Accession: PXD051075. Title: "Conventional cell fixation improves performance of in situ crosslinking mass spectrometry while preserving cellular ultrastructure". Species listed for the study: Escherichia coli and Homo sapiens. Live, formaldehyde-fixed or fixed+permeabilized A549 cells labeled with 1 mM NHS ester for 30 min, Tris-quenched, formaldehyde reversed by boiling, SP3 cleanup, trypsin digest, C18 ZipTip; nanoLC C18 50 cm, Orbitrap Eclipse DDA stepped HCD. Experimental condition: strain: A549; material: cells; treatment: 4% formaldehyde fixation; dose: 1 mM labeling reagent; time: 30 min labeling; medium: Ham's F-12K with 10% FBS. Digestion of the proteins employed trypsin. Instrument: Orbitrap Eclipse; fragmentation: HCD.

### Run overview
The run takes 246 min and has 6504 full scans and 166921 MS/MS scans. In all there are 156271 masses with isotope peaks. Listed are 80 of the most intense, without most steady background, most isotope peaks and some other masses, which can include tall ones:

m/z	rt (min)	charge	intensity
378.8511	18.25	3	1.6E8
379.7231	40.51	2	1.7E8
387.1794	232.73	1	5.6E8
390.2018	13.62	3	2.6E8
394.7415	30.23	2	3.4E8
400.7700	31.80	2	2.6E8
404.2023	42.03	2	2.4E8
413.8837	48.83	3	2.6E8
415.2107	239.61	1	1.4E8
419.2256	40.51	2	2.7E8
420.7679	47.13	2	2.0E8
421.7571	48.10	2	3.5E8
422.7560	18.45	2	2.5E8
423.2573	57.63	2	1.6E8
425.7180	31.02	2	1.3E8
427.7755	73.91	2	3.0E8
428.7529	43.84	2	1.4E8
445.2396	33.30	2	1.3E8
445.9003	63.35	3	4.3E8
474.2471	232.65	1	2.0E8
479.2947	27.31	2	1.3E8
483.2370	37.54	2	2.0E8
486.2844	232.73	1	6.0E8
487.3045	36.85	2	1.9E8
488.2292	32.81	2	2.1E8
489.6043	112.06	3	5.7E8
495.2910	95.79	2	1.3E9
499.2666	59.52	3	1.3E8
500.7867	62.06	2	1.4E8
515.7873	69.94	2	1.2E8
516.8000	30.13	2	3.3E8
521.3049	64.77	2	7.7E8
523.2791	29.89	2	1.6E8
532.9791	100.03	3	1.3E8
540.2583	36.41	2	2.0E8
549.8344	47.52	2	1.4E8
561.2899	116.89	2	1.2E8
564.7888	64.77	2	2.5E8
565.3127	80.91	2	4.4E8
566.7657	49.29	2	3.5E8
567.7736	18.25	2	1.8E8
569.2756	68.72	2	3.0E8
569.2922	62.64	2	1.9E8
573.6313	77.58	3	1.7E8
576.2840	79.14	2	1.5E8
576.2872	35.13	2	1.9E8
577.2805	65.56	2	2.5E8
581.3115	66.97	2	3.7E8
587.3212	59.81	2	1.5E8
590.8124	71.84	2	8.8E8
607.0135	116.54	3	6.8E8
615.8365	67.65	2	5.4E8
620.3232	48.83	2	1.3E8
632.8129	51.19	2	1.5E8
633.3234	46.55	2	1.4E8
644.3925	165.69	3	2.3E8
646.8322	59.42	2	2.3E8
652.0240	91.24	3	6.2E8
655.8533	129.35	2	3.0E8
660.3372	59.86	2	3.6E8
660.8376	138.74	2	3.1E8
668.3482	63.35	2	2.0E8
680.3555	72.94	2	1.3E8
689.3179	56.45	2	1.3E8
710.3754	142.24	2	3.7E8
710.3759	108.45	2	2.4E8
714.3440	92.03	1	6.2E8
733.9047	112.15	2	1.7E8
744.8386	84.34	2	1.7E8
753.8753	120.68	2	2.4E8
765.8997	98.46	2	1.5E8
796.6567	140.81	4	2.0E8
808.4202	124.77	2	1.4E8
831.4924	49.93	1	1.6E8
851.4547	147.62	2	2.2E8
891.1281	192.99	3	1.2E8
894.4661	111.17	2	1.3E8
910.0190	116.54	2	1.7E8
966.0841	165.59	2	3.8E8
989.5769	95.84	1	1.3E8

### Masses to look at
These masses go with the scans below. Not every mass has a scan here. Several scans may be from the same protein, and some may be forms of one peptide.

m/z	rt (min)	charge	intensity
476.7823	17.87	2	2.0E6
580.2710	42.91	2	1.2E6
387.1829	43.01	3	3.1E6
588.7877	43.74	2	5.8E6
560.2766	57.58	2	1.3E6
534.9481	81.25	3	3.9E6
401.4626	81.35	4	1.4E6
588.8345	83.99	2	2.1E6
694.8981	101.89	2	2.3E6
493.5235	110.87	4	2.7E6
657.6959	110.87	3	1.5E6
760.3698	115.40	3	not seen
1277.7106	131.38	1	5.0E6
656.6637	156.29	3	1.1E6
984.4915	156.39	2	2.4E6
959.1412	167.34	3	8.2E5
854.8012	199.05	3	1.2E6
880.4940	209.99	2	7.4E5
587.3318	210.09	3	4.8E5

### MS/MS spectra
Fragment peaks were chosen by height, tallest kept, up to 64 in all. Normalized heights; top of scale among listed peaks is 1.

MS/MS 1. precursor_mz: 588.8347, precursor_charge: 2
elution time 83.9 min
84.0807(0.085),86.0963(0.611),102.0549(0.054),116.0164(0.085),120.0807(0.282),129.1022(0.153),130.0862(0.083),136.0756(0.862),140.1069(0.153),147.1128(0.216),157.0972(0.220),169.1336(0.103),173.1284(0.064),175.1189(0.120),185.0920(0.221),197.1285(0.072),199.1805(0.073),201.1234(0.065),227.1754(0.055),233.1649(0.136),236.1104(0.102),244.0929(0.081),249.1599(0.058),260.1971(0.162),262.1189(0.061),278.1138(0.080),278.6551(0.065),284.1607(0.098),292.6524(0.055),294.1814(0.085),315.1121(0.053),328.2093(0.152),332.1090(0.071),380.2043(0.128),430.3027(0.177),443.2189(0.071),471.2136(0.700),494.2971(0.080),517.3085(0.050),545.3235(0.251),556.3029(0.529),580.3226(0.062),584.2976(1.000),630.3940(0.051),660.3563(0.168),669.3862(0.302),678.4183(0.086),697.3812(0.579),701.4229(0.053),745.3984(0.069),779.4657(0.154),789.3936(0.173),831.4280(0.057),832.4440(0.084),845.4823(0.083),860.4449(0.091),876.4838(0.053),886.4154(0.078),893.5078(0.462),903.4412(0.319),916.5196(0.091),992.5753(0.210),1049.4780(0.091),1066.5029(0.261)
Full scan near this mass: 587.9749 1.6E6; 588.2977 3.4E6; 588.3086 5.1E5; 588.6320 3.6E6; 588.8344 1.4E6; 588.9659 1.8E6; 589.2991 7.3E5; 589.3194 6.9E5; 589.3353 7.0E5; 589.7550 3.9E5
Sequence: SPVNTK(prop)SLFK [90%]
From: DNA-dependent protein kinase catalytic subunit (PRKDC, P78527)
Peaks accounted for:
y1 147.1128
y2 294.1814
y4 494.2971
y5 678.4183
y6 779.4657
y7 893.5078
y8 992.5753
y9^2 545.3235
b2 185.0920
b3 284.1607
y1-H2O 129.1022
y1-NH3 130.0862
y7-NH3 876.4838
a2 157.0972
p-NH3^2 580.3226
imm. K-NH3 84.0807
imm. L/I 86.0963
imm. F 120.0807

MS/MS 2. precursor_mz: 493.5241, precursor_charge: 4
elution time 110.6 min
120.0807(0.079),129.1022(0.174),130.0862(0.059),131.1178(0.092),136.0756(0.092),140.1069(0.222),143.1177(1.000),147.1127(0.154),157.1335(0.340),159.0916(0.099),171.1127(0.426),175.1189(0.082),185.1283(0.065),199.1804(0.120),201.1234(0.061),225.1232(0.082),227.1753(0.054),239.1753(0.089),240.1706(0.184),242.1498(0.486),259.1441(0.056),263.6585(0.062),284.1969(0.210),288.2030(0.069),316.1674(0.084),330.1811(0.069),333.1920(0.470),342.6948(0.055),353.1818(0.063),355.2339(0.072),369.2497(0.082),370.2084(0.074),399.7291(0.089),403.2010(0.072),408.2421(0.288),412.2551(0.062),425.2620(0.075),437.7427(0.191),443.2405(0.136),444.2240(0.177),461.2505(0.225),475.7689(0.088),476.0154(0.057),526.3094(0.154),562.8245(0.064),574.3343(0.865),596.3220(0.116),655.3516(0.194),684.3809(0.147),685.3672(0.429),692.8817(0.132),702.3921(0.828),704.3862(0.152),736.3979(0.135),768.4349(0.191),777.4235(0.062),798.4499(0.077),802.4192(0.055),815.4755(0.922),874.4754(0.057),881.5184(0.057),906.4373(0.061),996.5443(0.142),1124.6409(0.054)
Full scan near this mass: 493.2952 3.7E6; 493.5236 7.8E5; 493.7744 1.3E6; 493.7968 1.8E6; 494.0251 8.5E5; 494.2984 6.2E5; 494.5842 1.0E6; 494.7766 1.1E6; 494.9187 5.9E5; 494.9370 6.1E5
Sequence: ALK(prop)MSPYKDILETHLR [90%]
From: DNA-dependent protein kinase catalytic subunit (PRKDC, P78527)
Peaks accounted for:
y1 175.1189
y2 288.2030
y3 425.2620
y4 526.3094
y4^2 263.6585
y5 655.3516
y6 768.4349
y7 881.5184
y8 996.5443
y9 1124.6409
y9^2 562.8245
y11^2 692.8817
y12^2 736.3979
y14^3 596.3220
b2 185.1283
b3 369.2497
b6 684.3809
b6^2 342.6948
a2 157.1335
K(prop)MS internal 403.2010
imm. Y 136.0756

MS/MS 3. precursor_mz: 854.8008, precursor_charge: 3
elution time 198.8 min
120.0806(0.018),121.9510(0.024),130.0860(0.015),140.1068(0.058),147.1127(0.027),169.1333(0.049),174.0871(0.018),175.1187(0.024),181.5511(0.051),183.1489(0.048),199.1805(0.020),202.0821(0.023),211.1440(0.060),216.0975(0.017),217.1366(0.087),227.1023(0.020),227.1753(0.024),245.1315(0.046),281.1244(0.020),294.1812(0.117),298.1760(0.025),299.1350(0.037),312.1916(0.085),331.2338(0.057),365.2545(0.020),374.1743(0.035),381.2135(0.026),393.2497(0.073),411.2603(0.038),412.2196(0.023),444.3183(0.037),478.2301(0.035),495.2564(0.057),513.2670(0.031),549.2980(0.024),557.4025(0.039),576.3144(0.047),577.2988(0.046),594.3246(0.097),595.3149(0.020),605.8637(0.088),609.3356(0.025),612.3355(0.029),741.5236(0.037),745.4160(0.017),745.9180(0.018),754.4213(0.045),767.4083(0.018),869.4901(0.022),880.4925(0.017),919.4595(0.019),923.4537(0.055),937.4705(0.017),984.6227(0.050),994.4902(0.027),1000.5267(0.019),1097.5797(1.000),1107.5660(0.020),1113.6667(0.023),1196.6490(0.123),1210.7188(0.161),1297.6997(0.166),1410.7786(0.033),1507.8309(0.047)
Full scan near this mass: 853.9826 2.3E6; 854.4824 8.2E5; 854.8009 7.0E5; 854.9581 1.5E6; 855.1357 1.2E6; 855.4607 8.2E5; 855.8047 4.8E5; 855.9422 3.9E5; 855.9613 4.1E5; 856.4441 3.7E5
Sequence: IMEFTTTLLNTSPEGWK(prop)LLK(prop)K [85%]
From: DNA-dependent protein kinase catalytic subunit (PRKDC, P78527)
Peaks accounted for:
y1 147.1127
y2 331.2338
y3 444.3183
y4 557.4025
y5 741.5236
y7 984.6227
y8 1113.6667
y9 1210.7188
y9^2 605.8637
b2 245.1315
b3 374.1743
b8 937.4705
y1-NH3 130.0860
b8-H2O 919.4595
b17-H2O^2 994.4902
a2 217.1366
PEGWK(prop)L internal 767.4083
imm. F 120.0806

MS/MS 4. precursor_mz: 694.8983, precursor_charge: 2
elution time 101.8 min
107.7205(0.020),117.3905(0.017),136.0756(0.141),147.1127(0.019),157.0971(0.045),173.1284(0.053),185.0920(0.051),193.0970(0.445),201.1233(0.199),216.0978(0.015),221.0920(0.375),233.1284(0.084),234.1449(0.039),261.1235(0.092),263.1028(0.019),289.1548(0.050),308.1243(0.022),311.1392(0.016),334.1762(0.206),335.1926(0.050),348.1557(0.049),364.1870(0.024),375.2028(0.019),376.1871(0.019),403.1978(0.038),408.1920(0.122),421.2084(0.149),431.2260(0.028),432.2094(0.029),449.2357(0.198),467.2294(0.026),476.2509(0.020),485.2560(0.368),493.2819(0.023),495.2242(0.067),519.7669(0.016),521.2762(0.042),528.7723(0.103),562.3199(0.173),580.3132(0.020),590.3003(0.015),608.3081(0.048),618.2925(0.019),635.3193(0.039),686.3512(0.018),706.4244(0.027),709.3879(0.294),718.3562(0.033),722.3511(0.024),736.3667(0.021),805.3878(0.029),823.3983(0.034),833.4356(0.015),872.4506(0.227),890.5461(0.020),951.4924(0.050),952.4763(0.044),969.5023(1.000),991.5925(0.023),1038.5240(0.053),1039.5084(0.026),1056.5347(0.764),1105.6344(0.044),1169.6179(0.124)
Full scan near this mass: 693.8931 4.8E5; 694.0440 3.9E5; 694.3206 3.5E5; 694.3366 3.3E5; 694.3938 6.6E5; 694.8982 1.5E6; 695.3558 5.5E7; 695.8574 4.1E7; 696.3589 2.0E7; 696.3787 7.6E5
Sequence: SPVNTK(prop)SLFK(prop)R [40%]
From: DNA-dependent protein kinase catalytic subunit (PRKDC, P78527), if the peptide is right
Peaks accounted for:
y5 706.4244
y6 890.5461
y7 991.5925
y8 1105.6344
b2 185.0920
a2 157.0971

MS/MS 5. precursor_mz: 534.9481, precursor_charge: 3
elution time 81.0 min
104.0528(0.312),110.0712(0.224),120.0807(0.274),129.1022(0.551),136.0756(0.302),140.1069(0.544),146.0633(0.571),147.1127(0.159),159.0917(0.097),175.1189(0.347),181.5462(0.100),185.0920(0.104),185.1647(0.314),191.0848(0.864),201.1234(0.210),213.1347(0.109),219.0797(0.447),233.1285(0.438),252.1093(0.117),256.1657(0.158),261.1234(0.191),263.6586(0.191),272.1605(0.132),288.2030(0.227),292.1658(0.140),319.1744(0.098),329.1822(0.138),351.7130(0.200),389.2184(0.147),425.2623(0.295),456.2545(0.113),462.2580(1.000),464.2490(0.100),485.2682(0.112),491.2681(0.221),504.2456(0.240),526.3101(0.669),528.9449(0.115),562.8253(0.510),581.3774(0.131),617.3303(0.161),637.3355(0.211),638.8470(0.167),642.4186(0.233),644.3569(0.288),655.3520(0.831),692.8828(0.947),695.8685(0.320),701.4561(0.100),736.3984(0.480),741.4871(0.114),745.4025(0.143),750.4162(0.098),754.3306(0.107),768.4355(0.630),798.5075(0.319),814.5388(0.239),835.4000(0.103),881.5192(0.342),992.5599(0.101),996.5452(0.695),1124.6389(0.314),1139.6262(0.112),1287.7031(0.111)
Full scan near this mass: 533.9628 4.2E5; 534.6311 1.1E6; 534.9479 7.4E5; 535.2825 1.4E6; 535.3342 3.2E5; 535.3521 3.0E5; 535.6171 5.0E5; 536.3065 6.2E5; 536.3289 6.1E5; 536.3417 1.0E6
Compared with scan 2, the neutral mass is about 368.24 Da lighter. Recurring here: that scan's y5, y6, y7, y8, y9, y9^2, y11^2 and y12^2.
Sequence: MSPYKDILETHLR [99%]
From: DNA-dependent protein kinase catalytic subunit (PRKDC, P78527)
Peaks accounted for:
y1 175.1189
y2 288.2030
y3 425.2623
y3^2 213.1347
y4 526.3101
y4^2 263.6586
y5 655.3520
y6 768.4355
y7 881.5192
y8 996.5452
y9 1124.6389
y9^2 562.8253
y10 1287.7031
y10^2 644.3569
y11^2 692.8828
y11^3 462.2580
y12^2 736.3984
y12^3 491.2681
b2 219.0797
b7 835.4000
y5-H2O 637.3355
y5-H2O^2 319.1744
a2 191.0848
p-H2O^3 528.9449
SP internal 185.0920
PY-CO internal 233.1285
PY internal 261.1234
YK internal 292.1658
PYK internal 389.2184
PYKD internal 504.2456
PYKDI internal 617.3303
imm. M 104.0528
imm. H 110.0712
imm. Y 136.0756

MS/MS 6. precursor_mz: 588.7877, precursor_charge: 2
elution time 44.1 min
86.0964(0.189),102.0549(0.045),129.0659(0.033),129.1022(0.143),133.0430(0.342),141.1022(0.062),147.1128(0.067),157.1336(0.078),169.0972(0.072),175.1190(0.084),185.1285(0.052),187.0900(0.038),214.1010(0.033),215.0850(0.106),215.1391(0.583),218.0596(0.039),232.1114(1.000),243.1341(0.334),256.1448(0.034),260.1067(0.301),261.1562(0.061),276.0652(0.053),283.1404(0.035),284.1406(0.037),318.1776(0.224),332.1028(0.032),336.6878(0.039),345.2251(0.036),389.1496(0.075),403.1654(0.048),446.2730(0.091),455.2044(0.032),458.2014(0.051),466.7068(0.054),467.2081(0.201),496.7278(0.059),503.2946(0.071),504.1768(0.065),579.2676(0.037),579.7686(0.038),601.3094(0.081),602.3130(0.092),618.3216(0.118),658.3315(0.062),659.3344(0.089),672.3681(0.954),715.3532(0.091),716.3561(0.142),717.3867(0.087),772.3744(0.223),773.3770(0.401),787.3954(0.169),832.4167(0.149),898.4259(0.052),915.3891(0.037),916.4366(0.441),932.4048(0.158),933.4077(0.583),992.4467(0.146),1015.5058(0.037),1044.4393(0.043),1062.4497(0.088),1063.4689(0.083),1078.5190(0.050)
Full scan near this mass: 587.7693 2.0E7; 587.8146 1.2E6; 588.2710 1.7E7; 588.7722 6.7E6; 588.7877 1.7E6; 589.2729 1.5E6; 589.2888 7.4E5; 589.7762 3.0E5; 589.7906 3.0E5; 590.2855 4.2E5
Sequence: LAC(cam)DVDQVTR [90%]
From: DNA-dependent protein kinase catalytic subunit (PRKDC, P78527)
Peaks accounted for:
y1 175.1190
y4 503.2946
y5 618.3216
y6 717.3867
y7 832.4167
y8 992.4467
y8^2 496.7278
b2 185.1285
a2 157.1336
imm. L/I 86.0964
imm. C(cam) 133.0430
Likely also present: LEC(cam)GGGPWGNK (2+, m/z 587.77): y1 147.1128, b2 243.1341, y2 261.1562, y3 318.1776, b3 403.1654, y5 601.3094, y6 658.3315, y7 715.3532, y8 772.3744, y9 932.4048

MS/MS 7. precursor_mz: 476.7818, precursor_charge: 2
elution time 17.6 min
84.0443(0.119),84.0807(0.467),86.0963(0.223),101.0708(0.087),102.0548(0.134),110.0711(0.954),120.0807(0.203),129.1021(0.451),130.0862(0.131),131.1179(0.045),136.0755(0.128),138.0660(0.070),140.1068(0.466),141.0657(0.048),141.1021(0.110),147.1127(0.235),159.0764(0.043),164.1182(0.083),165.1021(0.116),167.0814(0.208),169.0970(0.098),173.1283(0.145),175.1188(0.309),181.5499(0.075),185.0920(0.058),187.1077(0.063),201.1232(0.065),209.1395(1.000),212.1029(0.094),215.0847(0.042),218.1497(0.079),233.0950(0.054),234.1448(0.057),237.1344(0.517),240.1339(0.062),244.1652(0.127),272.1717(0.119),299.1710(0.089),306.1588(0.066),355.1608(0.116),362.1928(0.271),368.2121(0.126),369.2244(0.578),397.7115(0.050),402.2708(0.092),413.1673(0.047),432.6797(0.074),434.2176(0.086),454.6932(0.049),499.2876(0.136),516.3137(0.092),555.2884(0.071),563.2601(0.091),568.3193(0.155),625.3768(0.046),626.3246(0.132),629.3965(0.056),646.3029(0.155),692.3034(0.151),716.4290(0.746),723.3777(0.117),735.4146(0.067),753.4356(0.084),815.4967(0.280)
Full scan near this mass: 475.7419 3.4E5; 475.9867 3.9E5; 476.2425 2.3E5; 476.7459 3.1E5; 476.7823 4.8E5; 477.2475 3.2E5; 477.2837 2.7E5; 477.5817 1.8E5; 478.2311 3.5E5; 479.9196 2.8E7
Sequence: HVSLNK(prop)AK [90%]
From: DNA-dependent protein kinase catalytic subunit (PRKDC, P78527)
Peaks accounted for:
y1 147.1127
y2 218.1497
y3 402.2708
y4 516.3137
y5 629.3965
y6 716.4290
y7 815.4967
b2 237.1344
b6 735.4146
b6^2 368.2121
y1-H2O 129.1021
y1-NH3 130.0862
y2-NH3 201.1232
y4-NH3 499.2876
b3-H2O 306.1588
a2 209.1395
VS-H2O internal 169.0970
VS internal 187.1077
NK(prop) internal 299.1710
imm. K-NH3 84.0807
imm. L/I 86.0963
imm. H 110.0711

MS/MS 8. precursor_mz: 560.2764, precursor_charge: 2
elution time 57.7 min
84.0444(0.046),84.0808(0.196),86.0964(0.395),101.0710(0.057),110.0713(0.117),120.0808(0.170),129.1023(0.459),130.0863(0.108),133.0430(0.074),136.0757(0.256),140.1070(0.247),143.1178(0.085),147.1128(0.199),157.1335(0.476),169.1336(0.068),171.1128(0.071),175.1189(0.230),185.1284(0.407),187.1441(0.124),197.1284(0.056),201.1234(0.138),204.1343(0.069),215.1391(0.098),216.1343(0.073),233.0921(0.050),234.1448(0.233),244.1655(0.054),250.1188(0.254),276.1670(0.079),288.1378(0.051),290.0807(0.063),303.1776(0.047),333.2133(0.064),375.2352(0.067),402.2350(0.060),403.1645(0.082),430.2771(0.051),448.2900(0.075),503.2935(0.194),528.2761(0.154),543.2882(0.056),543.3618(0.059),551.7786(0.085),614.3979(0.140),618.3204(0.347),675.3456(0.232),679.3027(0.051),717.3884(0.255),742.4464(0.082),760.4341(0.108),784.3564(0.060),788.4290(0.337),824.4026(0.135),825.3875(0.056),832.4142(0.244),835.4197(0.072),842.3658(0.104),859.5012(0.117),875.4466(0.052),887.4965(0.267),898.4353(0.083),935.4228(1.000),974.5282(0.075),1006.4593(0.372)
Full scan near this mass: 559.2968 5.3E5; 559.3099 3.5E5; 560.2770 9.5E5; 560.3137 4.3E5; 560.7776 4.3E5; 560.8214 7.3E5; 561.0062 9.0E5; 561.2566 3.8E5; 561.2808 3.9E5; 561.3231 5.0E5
Against scan 6, the neutral mass is about 57.02 Da lighter. Recurring here: that scan's b2, y1, y4, y5, y6 and y7. Moved by the same mass: that scan's y8 to 935.4228.
Sequence: LACDVDQVTR [99%]
From: DNA-dependent protein kinase catalytic subunit (PRKDC, P78527)
Peaks accounted for:
y1 175.1189
y2 276.1670
y3 375.2352
y4 503.2935
y5 618.3204
y6 717.3884
y7 832.4142
y8 935.4228
y9 1006.4593
b2 185.1284
b3 288.1378
b4 403.1645
a2 157.1335
VT internal 201.1234
ACD internal 290.0807
imm. Q-NH3 84.0444
imm. L/I 86.0964
imm. Q 101.0710

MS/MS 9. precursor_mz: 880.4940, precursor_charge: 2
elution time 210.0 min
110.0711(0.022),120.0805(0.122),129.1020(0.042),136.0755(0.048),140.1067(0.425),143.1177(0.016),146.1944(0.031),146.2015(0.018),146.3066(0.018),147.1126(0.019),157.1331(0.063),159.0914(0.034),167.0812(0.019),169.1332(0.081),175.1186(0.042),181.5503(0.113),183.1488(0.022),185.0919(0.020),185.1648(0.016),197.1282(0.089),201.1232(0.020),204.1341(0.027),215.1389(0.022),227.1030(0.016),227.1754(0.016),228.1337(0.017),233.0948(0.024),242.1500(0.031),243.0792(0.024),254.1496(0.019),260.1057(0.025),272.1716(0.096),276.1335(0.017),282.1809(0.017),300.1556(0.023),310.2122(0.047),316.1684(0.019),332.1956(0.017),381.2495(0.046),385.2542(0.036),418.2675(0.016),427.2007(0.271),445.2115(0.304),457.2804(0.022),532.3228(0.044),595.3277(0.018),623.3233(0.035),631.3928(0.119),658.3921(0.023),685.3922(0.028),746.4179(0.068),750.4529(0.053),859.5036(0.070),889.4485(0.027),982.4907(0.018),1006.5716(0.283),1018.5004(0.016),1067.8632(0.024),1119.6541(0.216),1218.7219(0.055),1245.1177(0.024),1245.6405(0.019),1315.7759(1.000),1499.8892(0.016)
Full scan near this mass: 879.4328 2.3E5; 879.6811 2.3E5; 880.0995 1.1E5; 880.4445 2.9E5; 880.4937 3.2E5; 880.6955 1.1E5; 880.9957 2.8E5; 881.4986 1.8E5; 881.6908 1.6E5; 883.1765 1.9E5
Sequence: EMK(prop)PVIFLDVFLPR [90%]
From: DNA-dependent protein kinase catalytic subunit (PRKDC, P78527)
Peaks accounted for:
y1 175.1186
y2 272.1716
y3 385.2542
y4 532.3228
y5 631.3928
y6 746.4179
y7 859.5036
y8 1006.5716
y9 1119.6541
y10 1218.7219
y11 1315.7759
y11^2 658.3921
y12 1499.8892
y12^2 750.4529
b3 445.2115
b2-H2O 243.0792
b3-H2O 427.2007
b5-H2O 623.3233
a2 233.0948
PV-CO internal 169.1332
PV internal 197.1282
K(prop)P internal 282.1809
PVI internal 310.2122
MK(prop) internal 316.1684
K(prop)PV internal 381.2495
PVIF internal 457.2804
PVIFLD internal 685.3922
imm. F 120.0805

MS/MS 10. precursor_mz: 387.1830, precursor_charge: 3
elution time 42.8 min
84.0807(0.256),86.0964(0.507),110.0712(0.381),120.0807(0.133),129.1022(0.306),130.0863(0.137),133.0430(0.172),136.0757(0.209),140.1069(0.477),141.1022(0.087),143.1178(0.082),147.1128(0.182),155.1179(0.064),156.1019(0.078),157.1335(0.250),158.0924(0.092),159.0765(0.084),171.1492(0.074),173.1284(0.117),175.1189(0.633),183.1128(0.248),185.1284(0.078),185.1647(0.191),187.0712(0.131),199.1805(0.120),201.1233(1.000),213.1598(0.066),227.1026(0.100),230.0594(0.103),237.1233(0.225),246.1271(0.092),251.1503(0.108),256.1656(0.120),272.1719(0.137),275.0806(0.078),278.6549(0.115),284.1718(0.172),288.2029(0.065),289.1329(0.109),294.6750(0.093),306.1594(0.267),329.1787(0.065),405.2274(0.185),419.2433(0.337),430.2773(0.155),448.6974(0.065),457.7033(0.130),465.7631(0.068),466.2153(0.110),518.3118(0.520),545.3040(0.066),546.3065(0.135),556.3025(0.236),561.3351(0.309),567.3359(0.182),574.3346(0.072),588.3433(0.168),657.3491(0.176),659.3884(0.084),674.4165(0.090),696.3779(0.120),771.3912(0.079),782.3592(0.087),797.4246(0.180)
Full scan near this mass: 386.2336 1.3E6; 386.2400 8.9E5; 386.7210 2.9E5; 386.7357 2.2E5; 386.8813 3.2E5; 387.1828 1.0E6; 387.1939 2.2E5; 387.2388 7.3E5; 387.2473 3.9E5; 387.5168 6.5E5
Sequence: DLC(cam)NTHLMR [99%]
From: DNA-dependent protein kinase catalytic subunit (PRKDC, P78527)
Peaks accounted for:
y1 175.1189
y2 306.1594
y3 419.2433
y4 556.3025
y4^2 278.6549
y5 657.3491
y5^2 329.1787
y6 771.3912
y7^2 466.2153
y1-NH3 158.0924
y2-NH3 289.1329
y7-NH3^2 457.7033
a2 201.1233
imm. L/I 86.0964
imm. H 110.0712
imm. C(cam) 133.0430

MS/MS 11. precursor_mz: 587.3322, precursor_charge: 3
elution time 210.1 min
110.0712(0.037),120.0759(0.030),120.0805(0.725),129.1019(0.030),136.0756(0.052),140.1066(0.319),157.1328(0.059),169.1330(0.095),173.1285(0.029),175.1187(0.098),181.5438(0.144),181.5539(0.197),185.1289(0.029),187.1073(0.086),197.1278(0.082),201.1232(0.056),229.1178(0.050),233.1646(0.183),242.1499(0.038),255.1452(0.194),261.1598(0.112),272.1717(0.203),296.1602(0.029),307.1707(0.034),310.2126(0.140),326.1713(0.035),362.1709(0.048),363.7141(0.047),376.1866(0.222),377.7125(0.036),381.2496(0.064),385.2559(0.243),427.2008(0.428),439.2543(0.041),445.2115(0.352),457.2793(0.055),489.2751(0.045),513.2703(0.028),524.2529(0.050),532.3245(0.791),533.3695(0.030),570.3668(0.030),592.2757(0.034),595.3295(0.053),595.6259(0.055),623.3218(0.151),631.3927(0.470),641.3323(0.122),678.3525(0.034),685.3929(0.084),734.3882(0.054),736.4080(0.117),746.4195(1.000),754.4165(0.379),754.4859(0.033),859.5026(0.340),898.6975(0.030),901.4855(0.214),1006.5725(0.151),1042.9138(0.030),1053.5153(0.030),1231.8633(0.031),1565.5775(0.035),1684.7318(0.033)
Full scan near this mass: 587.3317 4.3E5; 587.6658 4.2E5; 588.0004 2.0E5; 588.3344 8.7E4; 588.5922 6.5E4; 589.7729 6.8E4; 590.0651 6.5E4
Same neutral mass as scan 9, in a different charge state and at about the same time. Shared peaks include that scan's y1, y2, y3, y4, y5, y6, y7 and y8.
Sequence: EMK(prop)PVIFLDVFLPR [85%]
From: DNA-dependent protein kinase catalytic subunit (PRKDC, P78527)
Peaks accounted for:
y1 175.1187
y2 272.1717
y3 385.2559
y4 532.3245
y5 631.3927
y6 746.4195
y7 859.5026
y8 1006.5725
b3 445.2115
b5 641.3323
b6 754.4165
b6^2 377.7125
b7 901.4855
y2-NH3 255.1452
b3-H2O 427.2008
b4-H2O 524.2529
b5-H2O 623.3218
b6-H2O 736.4080
PV-CO internal 169.1330
PV internal 197.1278
LD-CO internal 201.1232
LD internal 229.1178
IF-CO internal 233.1646
IF internal 261.1598
PVI internal 310.2126
DVF internal 362.1709
FLD internal 376.1866
K(prop)PV internal 381.2496
PVIF internal 457.2793
PVIFL internal 570.3668
PVIFLD internal 685.3929
imm. F 120.0805

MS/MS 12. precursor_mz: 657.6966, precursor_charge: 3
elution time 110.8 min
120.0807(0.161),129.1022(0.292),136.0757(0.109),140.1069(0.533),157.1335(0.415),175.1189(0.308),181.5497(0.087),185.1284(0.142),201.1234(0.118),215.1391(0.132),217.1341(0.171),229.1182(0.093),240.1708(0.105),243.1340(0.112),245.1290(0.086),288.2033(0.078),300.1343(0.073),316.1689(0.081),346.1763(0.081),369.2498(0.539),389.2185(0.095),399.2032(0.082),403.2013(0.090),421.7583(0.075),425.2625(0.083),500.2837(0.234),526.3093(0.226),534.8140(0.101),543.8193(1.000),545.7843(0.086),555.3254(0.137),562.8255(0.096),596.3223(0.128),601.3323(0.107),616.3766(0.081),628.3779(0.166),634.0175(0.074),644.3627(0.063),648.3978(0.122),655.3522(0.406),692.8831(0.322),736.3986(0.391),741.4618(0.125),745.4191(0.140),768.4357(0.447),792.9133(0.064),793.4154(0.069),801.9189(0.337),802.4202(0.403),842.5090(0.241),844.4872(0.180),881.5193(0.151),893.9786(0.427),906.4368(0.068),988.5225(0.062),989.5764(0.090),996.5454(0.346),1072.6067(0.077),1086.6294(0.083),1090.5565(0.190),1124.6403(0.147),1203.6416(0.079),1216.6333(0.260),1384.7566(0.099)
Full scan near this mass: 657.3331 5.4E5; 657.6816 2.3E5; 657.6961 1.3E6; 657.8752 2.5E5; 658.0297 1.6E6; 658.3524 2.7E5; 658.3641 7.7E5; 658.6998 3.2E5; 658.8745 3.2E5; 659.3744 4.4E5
Same neutral mass as scan 2, in a different charge state and at about the same time. Recurring here: scan 2's y6, y7, y8, y9, y9^2, y11^2, y12^2 and y14^3.
Sequence: ALK(prop)MSPYKDILETHLR [90%]
From: DNA-dependent protein kinase catalytic subunit (PRKDC, P78527)
Peaks accounted for:
y1 175.1189
y2 288.2033
y3 425.2625
y4 526.3093
y5 655.3522
y6 768.4357
y7 881.5193
y8 996.5454
y9 1124.6403
y9^2 562.8255
y10^2 644.3627
y11 1384.7566
y11^2 692.8831
y12^2 736.3986
y13^2 801.9189
y14^2 893.9786
y14^3 596.3223
y15^3 634.0175
b2 185.1284
b3 369.2498
b9 1090.5565
b9^2 545.7843
b10 1203.6416
y13-H2O^2 792.9133
a2 157.1335
DI-CO internal 201.1234
LE-CO internal 215.1391
DI internal 229.1182
LE internal 243.1340
K(prop)M internal 316.1689
PYK internal 389.2185
K(prop)MS internal 403.2013
imm. Y 136.0757
y13-H2O^2 iso1 793.4154
y13^2 iso1 802.4202

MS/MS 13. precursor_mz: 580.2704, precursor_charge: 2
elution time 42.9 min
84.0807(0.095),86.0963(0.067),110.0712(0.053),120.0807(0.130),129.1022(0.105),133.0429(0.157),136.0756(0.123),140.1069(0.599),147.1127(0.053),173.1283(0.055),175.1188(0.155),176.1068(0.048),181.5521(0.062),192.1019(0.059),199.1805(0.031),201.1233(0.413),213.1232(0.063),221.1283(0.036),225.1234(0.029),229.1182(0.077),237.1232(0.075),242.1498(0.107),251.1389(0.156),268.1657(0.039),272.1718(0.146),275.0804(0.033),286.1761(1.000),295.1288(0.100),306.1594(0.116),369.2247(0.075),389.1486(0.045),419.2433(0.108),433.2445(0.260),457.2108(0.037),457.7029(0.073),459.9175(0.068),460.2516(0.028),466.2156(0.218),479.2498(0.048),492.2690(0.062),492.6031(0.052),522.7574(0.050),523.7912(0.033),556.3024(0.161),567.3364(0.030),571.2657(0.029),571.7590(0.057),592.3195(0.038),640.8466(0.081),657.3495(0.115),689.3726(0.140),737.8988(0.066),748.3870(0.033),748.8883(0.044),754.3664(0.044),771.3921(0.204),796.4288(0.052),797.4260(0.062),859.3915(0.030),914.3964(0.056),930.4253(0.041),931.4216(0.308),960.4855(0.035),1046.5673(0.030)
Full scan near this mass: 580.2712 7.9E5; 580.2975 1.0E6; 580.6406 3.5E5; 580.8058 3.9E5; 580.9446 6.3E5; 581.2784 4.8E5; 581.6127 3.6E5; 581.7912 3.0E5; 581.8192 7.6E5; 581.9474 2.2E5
Same neutral mass as scan 10, in a different charge state and at about the same time. Recurring here: that scan's y1, y2, y3, y4, y5, y6 and y7^2.
Sequence: DLC(cam)NTHLMR [99%]
From: DNA-dependent protein kinase catalytic subunit (PRKDC, P78527)
Peaks accounted for:
y1 175.1188
y2 306.1594
y3 419.2433
y4 556.3024
y5 657.3495
y6 771.3921
y7 931.4216
y7^2 466.2156
y8^2 522.7574
b2 229.1182
b3 389.1486
y6-NH3 754.3664
y7-NH3 914.3964
y7-H2O^2 457.2108
y7-NH3^2 457.7029
a2 201.1233
p-H2O^2 571.2657
p-NH3^2 571.7590
imm. L/I 86.0963
imm. H 110.0712
imm. C(cam) 133.0429

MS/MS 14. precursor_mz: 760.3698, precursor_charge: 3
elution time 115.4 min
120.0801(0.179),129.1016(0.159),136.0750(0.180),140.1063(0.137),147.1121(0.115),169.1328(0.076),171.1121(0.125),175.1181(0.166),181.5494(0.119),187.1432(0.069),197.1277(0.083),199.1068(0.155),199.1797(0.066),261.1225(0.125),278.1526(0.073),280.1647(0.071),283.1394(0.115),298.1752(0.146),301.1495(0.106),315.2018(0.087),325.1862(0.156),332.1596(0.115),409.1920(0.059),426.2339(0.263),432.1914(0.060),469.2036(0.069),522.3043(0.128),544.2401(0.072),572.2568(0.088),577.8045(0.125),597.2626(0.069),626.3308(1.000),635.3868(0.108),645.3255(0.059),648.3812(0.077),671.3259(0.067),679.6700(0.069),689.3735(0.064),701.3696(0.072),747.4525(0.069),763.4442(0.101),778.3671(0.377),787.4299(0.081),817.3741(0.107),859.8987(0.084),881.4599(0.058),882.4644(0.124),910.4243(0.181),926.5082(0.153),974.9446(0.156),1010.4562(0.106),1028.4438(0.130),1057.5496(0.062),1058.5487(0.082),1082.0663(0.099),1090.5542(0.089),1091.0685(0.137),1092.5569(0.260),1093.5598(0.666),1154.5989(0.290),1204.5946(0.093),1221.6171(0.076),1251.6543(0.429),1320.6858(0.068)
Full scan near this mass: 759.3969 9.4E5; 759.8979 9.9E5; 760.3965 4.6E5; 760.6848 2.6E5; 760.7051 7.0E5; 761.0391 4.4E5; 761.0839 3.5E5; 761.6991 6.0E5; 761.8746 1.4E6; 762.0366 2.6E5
Sequence: ATQMPEGGQGAPPMYQLYK(prop)R [90%]
From: DNA-dependent protein kinase catalytic subunit (PRKDC, P78527)
Peaks accounted for:
y1 175.1181
y3 522.3043
y4 635.3868
y5 763.4442
y6 926.5082
y7 1057.5496
y8 1154.5989
y8^2 577.8045
y9 1251.6543
y9^2 626.3308
b3 301.1495
b4 432.1914
b11 1028.4438
b3-H2O 283.1394
PEGGQ internal 469.2036
imm. Y 136.0750

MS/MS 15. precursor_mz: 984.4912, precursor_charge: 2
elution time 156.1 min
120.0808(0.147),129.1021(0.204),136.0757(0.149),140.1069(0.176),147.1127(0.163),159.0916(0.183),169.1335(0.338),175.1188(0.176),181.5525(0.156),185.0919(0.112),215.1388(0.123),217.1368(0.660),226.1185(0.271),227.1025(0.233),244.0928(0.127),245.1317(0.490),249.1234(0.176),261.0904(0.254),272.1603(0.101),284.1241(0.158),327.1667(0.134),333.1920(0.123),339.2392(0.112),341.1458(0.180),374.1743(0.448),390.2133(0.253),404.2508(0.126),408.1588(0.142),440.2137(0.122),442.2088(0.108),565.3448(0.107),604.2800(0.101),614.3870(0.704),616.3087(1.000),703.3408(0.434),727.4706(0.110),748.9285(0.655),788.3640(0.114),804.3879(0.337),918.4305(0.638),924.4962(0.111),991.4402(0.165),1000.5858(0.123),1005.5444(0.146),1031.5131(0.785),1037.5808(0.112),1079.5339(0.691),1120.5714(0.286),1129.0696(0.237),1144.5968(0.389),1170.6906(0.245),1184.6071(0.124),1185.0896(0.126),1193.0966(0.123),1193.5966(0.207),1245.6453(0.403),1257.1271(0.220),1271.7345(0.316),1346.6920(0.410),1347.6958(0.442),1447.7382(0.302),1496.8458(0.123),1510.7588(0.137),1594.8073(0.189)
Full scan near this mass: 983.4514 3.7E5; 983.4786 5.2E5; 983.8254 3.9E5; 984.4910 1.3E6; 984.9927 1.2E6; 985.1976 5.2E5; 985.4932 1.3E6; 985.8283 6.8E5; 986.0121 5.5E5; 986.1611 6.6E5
Against scan 3, this peptide measures about 594.41 Da lighter. Shared peaks include that scan's b2, b3 and y1. Moved by the same mass: that scan's y7 to 390.2133 (y3 here), y9 to 616.3087 (y5 here).
Sequence: IMEFTTTLLNTSPEGWK [99%]
From: DNA-dependent protein kinase catalytic subunit (PRKDC, P78527)
Peaks accounted for:
y1 147.1127
y2 333.1920
y3 390.2133
y5 616.3087
y6 703.3408
y7 804.3879
y8 918.4305
y9 1031.5131
y10 1144.5968
y11 1245.6453
y12 1346.6920
y13 1447.7382
y14 1594.8073
b2 245.1317
b3 374.1743
y1-H2O 129.1021
b5-H2O 604.2800
a2 217.1368
SP internal 185.0919
TL internal 215.1388
PE internal 227.1025
FT internal 249.1234
ME internal 261.0904
PEG internal 284.1241
MEF internal 408.1588
imm. F 120.0808
imm. W 159.0916
y12 iso1 1347.6958

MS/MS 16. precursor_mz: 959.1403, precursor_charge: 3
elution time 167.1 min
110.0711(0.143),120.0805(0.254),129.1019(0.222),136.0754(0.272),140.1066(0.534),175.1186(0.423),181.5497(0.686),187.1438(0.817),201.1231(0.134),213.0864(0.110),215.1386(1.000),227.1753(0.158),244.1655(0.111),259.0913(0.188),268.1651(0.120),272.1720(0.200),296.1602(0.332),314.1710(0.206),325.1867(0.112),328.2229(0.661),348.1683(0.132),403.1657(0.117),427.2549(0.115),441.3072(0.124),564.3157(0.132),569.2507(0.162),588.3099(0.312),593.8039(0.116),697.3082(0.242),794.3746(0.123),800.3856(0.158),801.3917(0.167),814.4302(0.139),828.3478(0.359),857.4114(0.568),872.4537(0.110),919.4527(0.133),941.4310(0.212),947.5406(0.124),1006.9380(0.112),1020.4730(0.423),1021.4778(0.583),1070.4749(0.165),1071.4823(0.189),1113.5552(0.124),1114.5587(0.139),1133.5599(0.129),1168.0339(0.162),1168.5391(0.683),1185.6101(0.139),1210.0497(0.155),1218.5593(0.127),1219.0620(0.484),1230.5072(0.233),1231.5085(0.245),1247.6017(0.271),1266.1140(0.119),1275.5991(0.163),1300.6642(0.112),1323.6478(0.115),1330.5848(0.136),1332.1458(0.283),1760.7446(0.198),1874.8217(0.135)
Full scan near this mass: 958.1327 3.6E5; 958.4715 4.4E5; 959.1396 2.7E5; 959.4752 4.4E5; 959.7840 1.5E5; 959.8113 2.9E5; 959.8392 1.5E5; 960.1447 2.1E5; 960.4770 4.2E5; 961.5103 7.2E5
Sequence: EK(prop)ITAQSIEELC(cam)AVNLYGPDAQVDR [35%]
From: DNA-dependent protein kinase catalytic subunit (PRKDC, P78527), if the peptide is right
Peaks accounted for:
y1 175.1186
y5 588.3099
y7 800.3856
y8 857.4114
y9 1020.4730
y10 1133.5599
y11 1247.6017
b2 314.1710
b3 427.2549
b7 814.4302
b10 1185.6101
b2-H2O 296.1602
ELC(cam) internal 403.1657
imm. Y 136.0754

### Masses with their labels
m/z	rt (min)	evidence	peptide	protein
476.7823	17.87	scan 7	HVSLNK(prop)AK	PRKDC
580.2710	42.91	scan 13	DLC(cam)NTHLMR	PRKDC
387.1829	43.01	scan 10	DLC(cam)NTHLMR	PRKDC
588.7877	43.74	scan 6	LAC(cam)DVDQVTR	PRKDC
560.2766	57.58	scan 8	LACDVDQVTR	PRKDC
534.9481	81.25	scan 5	MSPYKDILETHLR	PRKDC
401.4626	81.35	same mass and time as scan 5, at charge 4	MSPYKDILETHLR	PRKDC
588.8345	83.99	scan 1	SPVNTK(prop)SLFK	PRKDC
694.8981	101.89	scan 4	SPVNTK(prop)SLFK(prop)R (only a guess)	PRKDC, if the peptide is right
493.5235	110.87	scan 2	ALK(prop)MSPYKDILETHLR	PRKDC
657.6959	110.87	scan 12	ALK(prop)MSPYKDILETHLR	PRKDC
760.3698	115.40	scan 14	ATQMPEGGQGAPPMYQLYK(prop)R	PRKDC
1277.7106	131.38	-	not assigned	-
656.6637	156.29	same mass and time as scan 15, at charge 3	IMEFTTTLLNTSPEGWK	PRKDC
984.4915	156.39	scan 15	IMEFTTTLLNTSPEGWK	PRKDC
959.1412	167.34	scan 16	EK(prop)ITAQSIEELC(cam)AVNLYGPDAQVDR (only a guess)	PRKDC, if the peptide is right
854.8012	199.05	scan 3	IMEFTTTLLNTSPEGWK(prop)LLK(prop)K	PRKDC
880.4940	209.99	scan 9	EMK(prop)PVIFLDVFLPR	PRKDC
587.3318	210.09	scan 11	EMK(prop)PVIFLDVFLPR	PRKDC

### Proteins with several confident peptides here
- Scans 1, 2, 3, 5, 6, 7, 8, 9, 10, 11, 12, 13, 14 and 15: 10 peptides of DNA-dependent protein kinase catalytic subunit (PRKDC, P78527). These scans cover residues 900-913, 945-964, 972-981, 1052-1061, 1142-1149, 1341-1370 and 1405-1420 of its 4128 residues. Scans 4 and 16 may belong here too.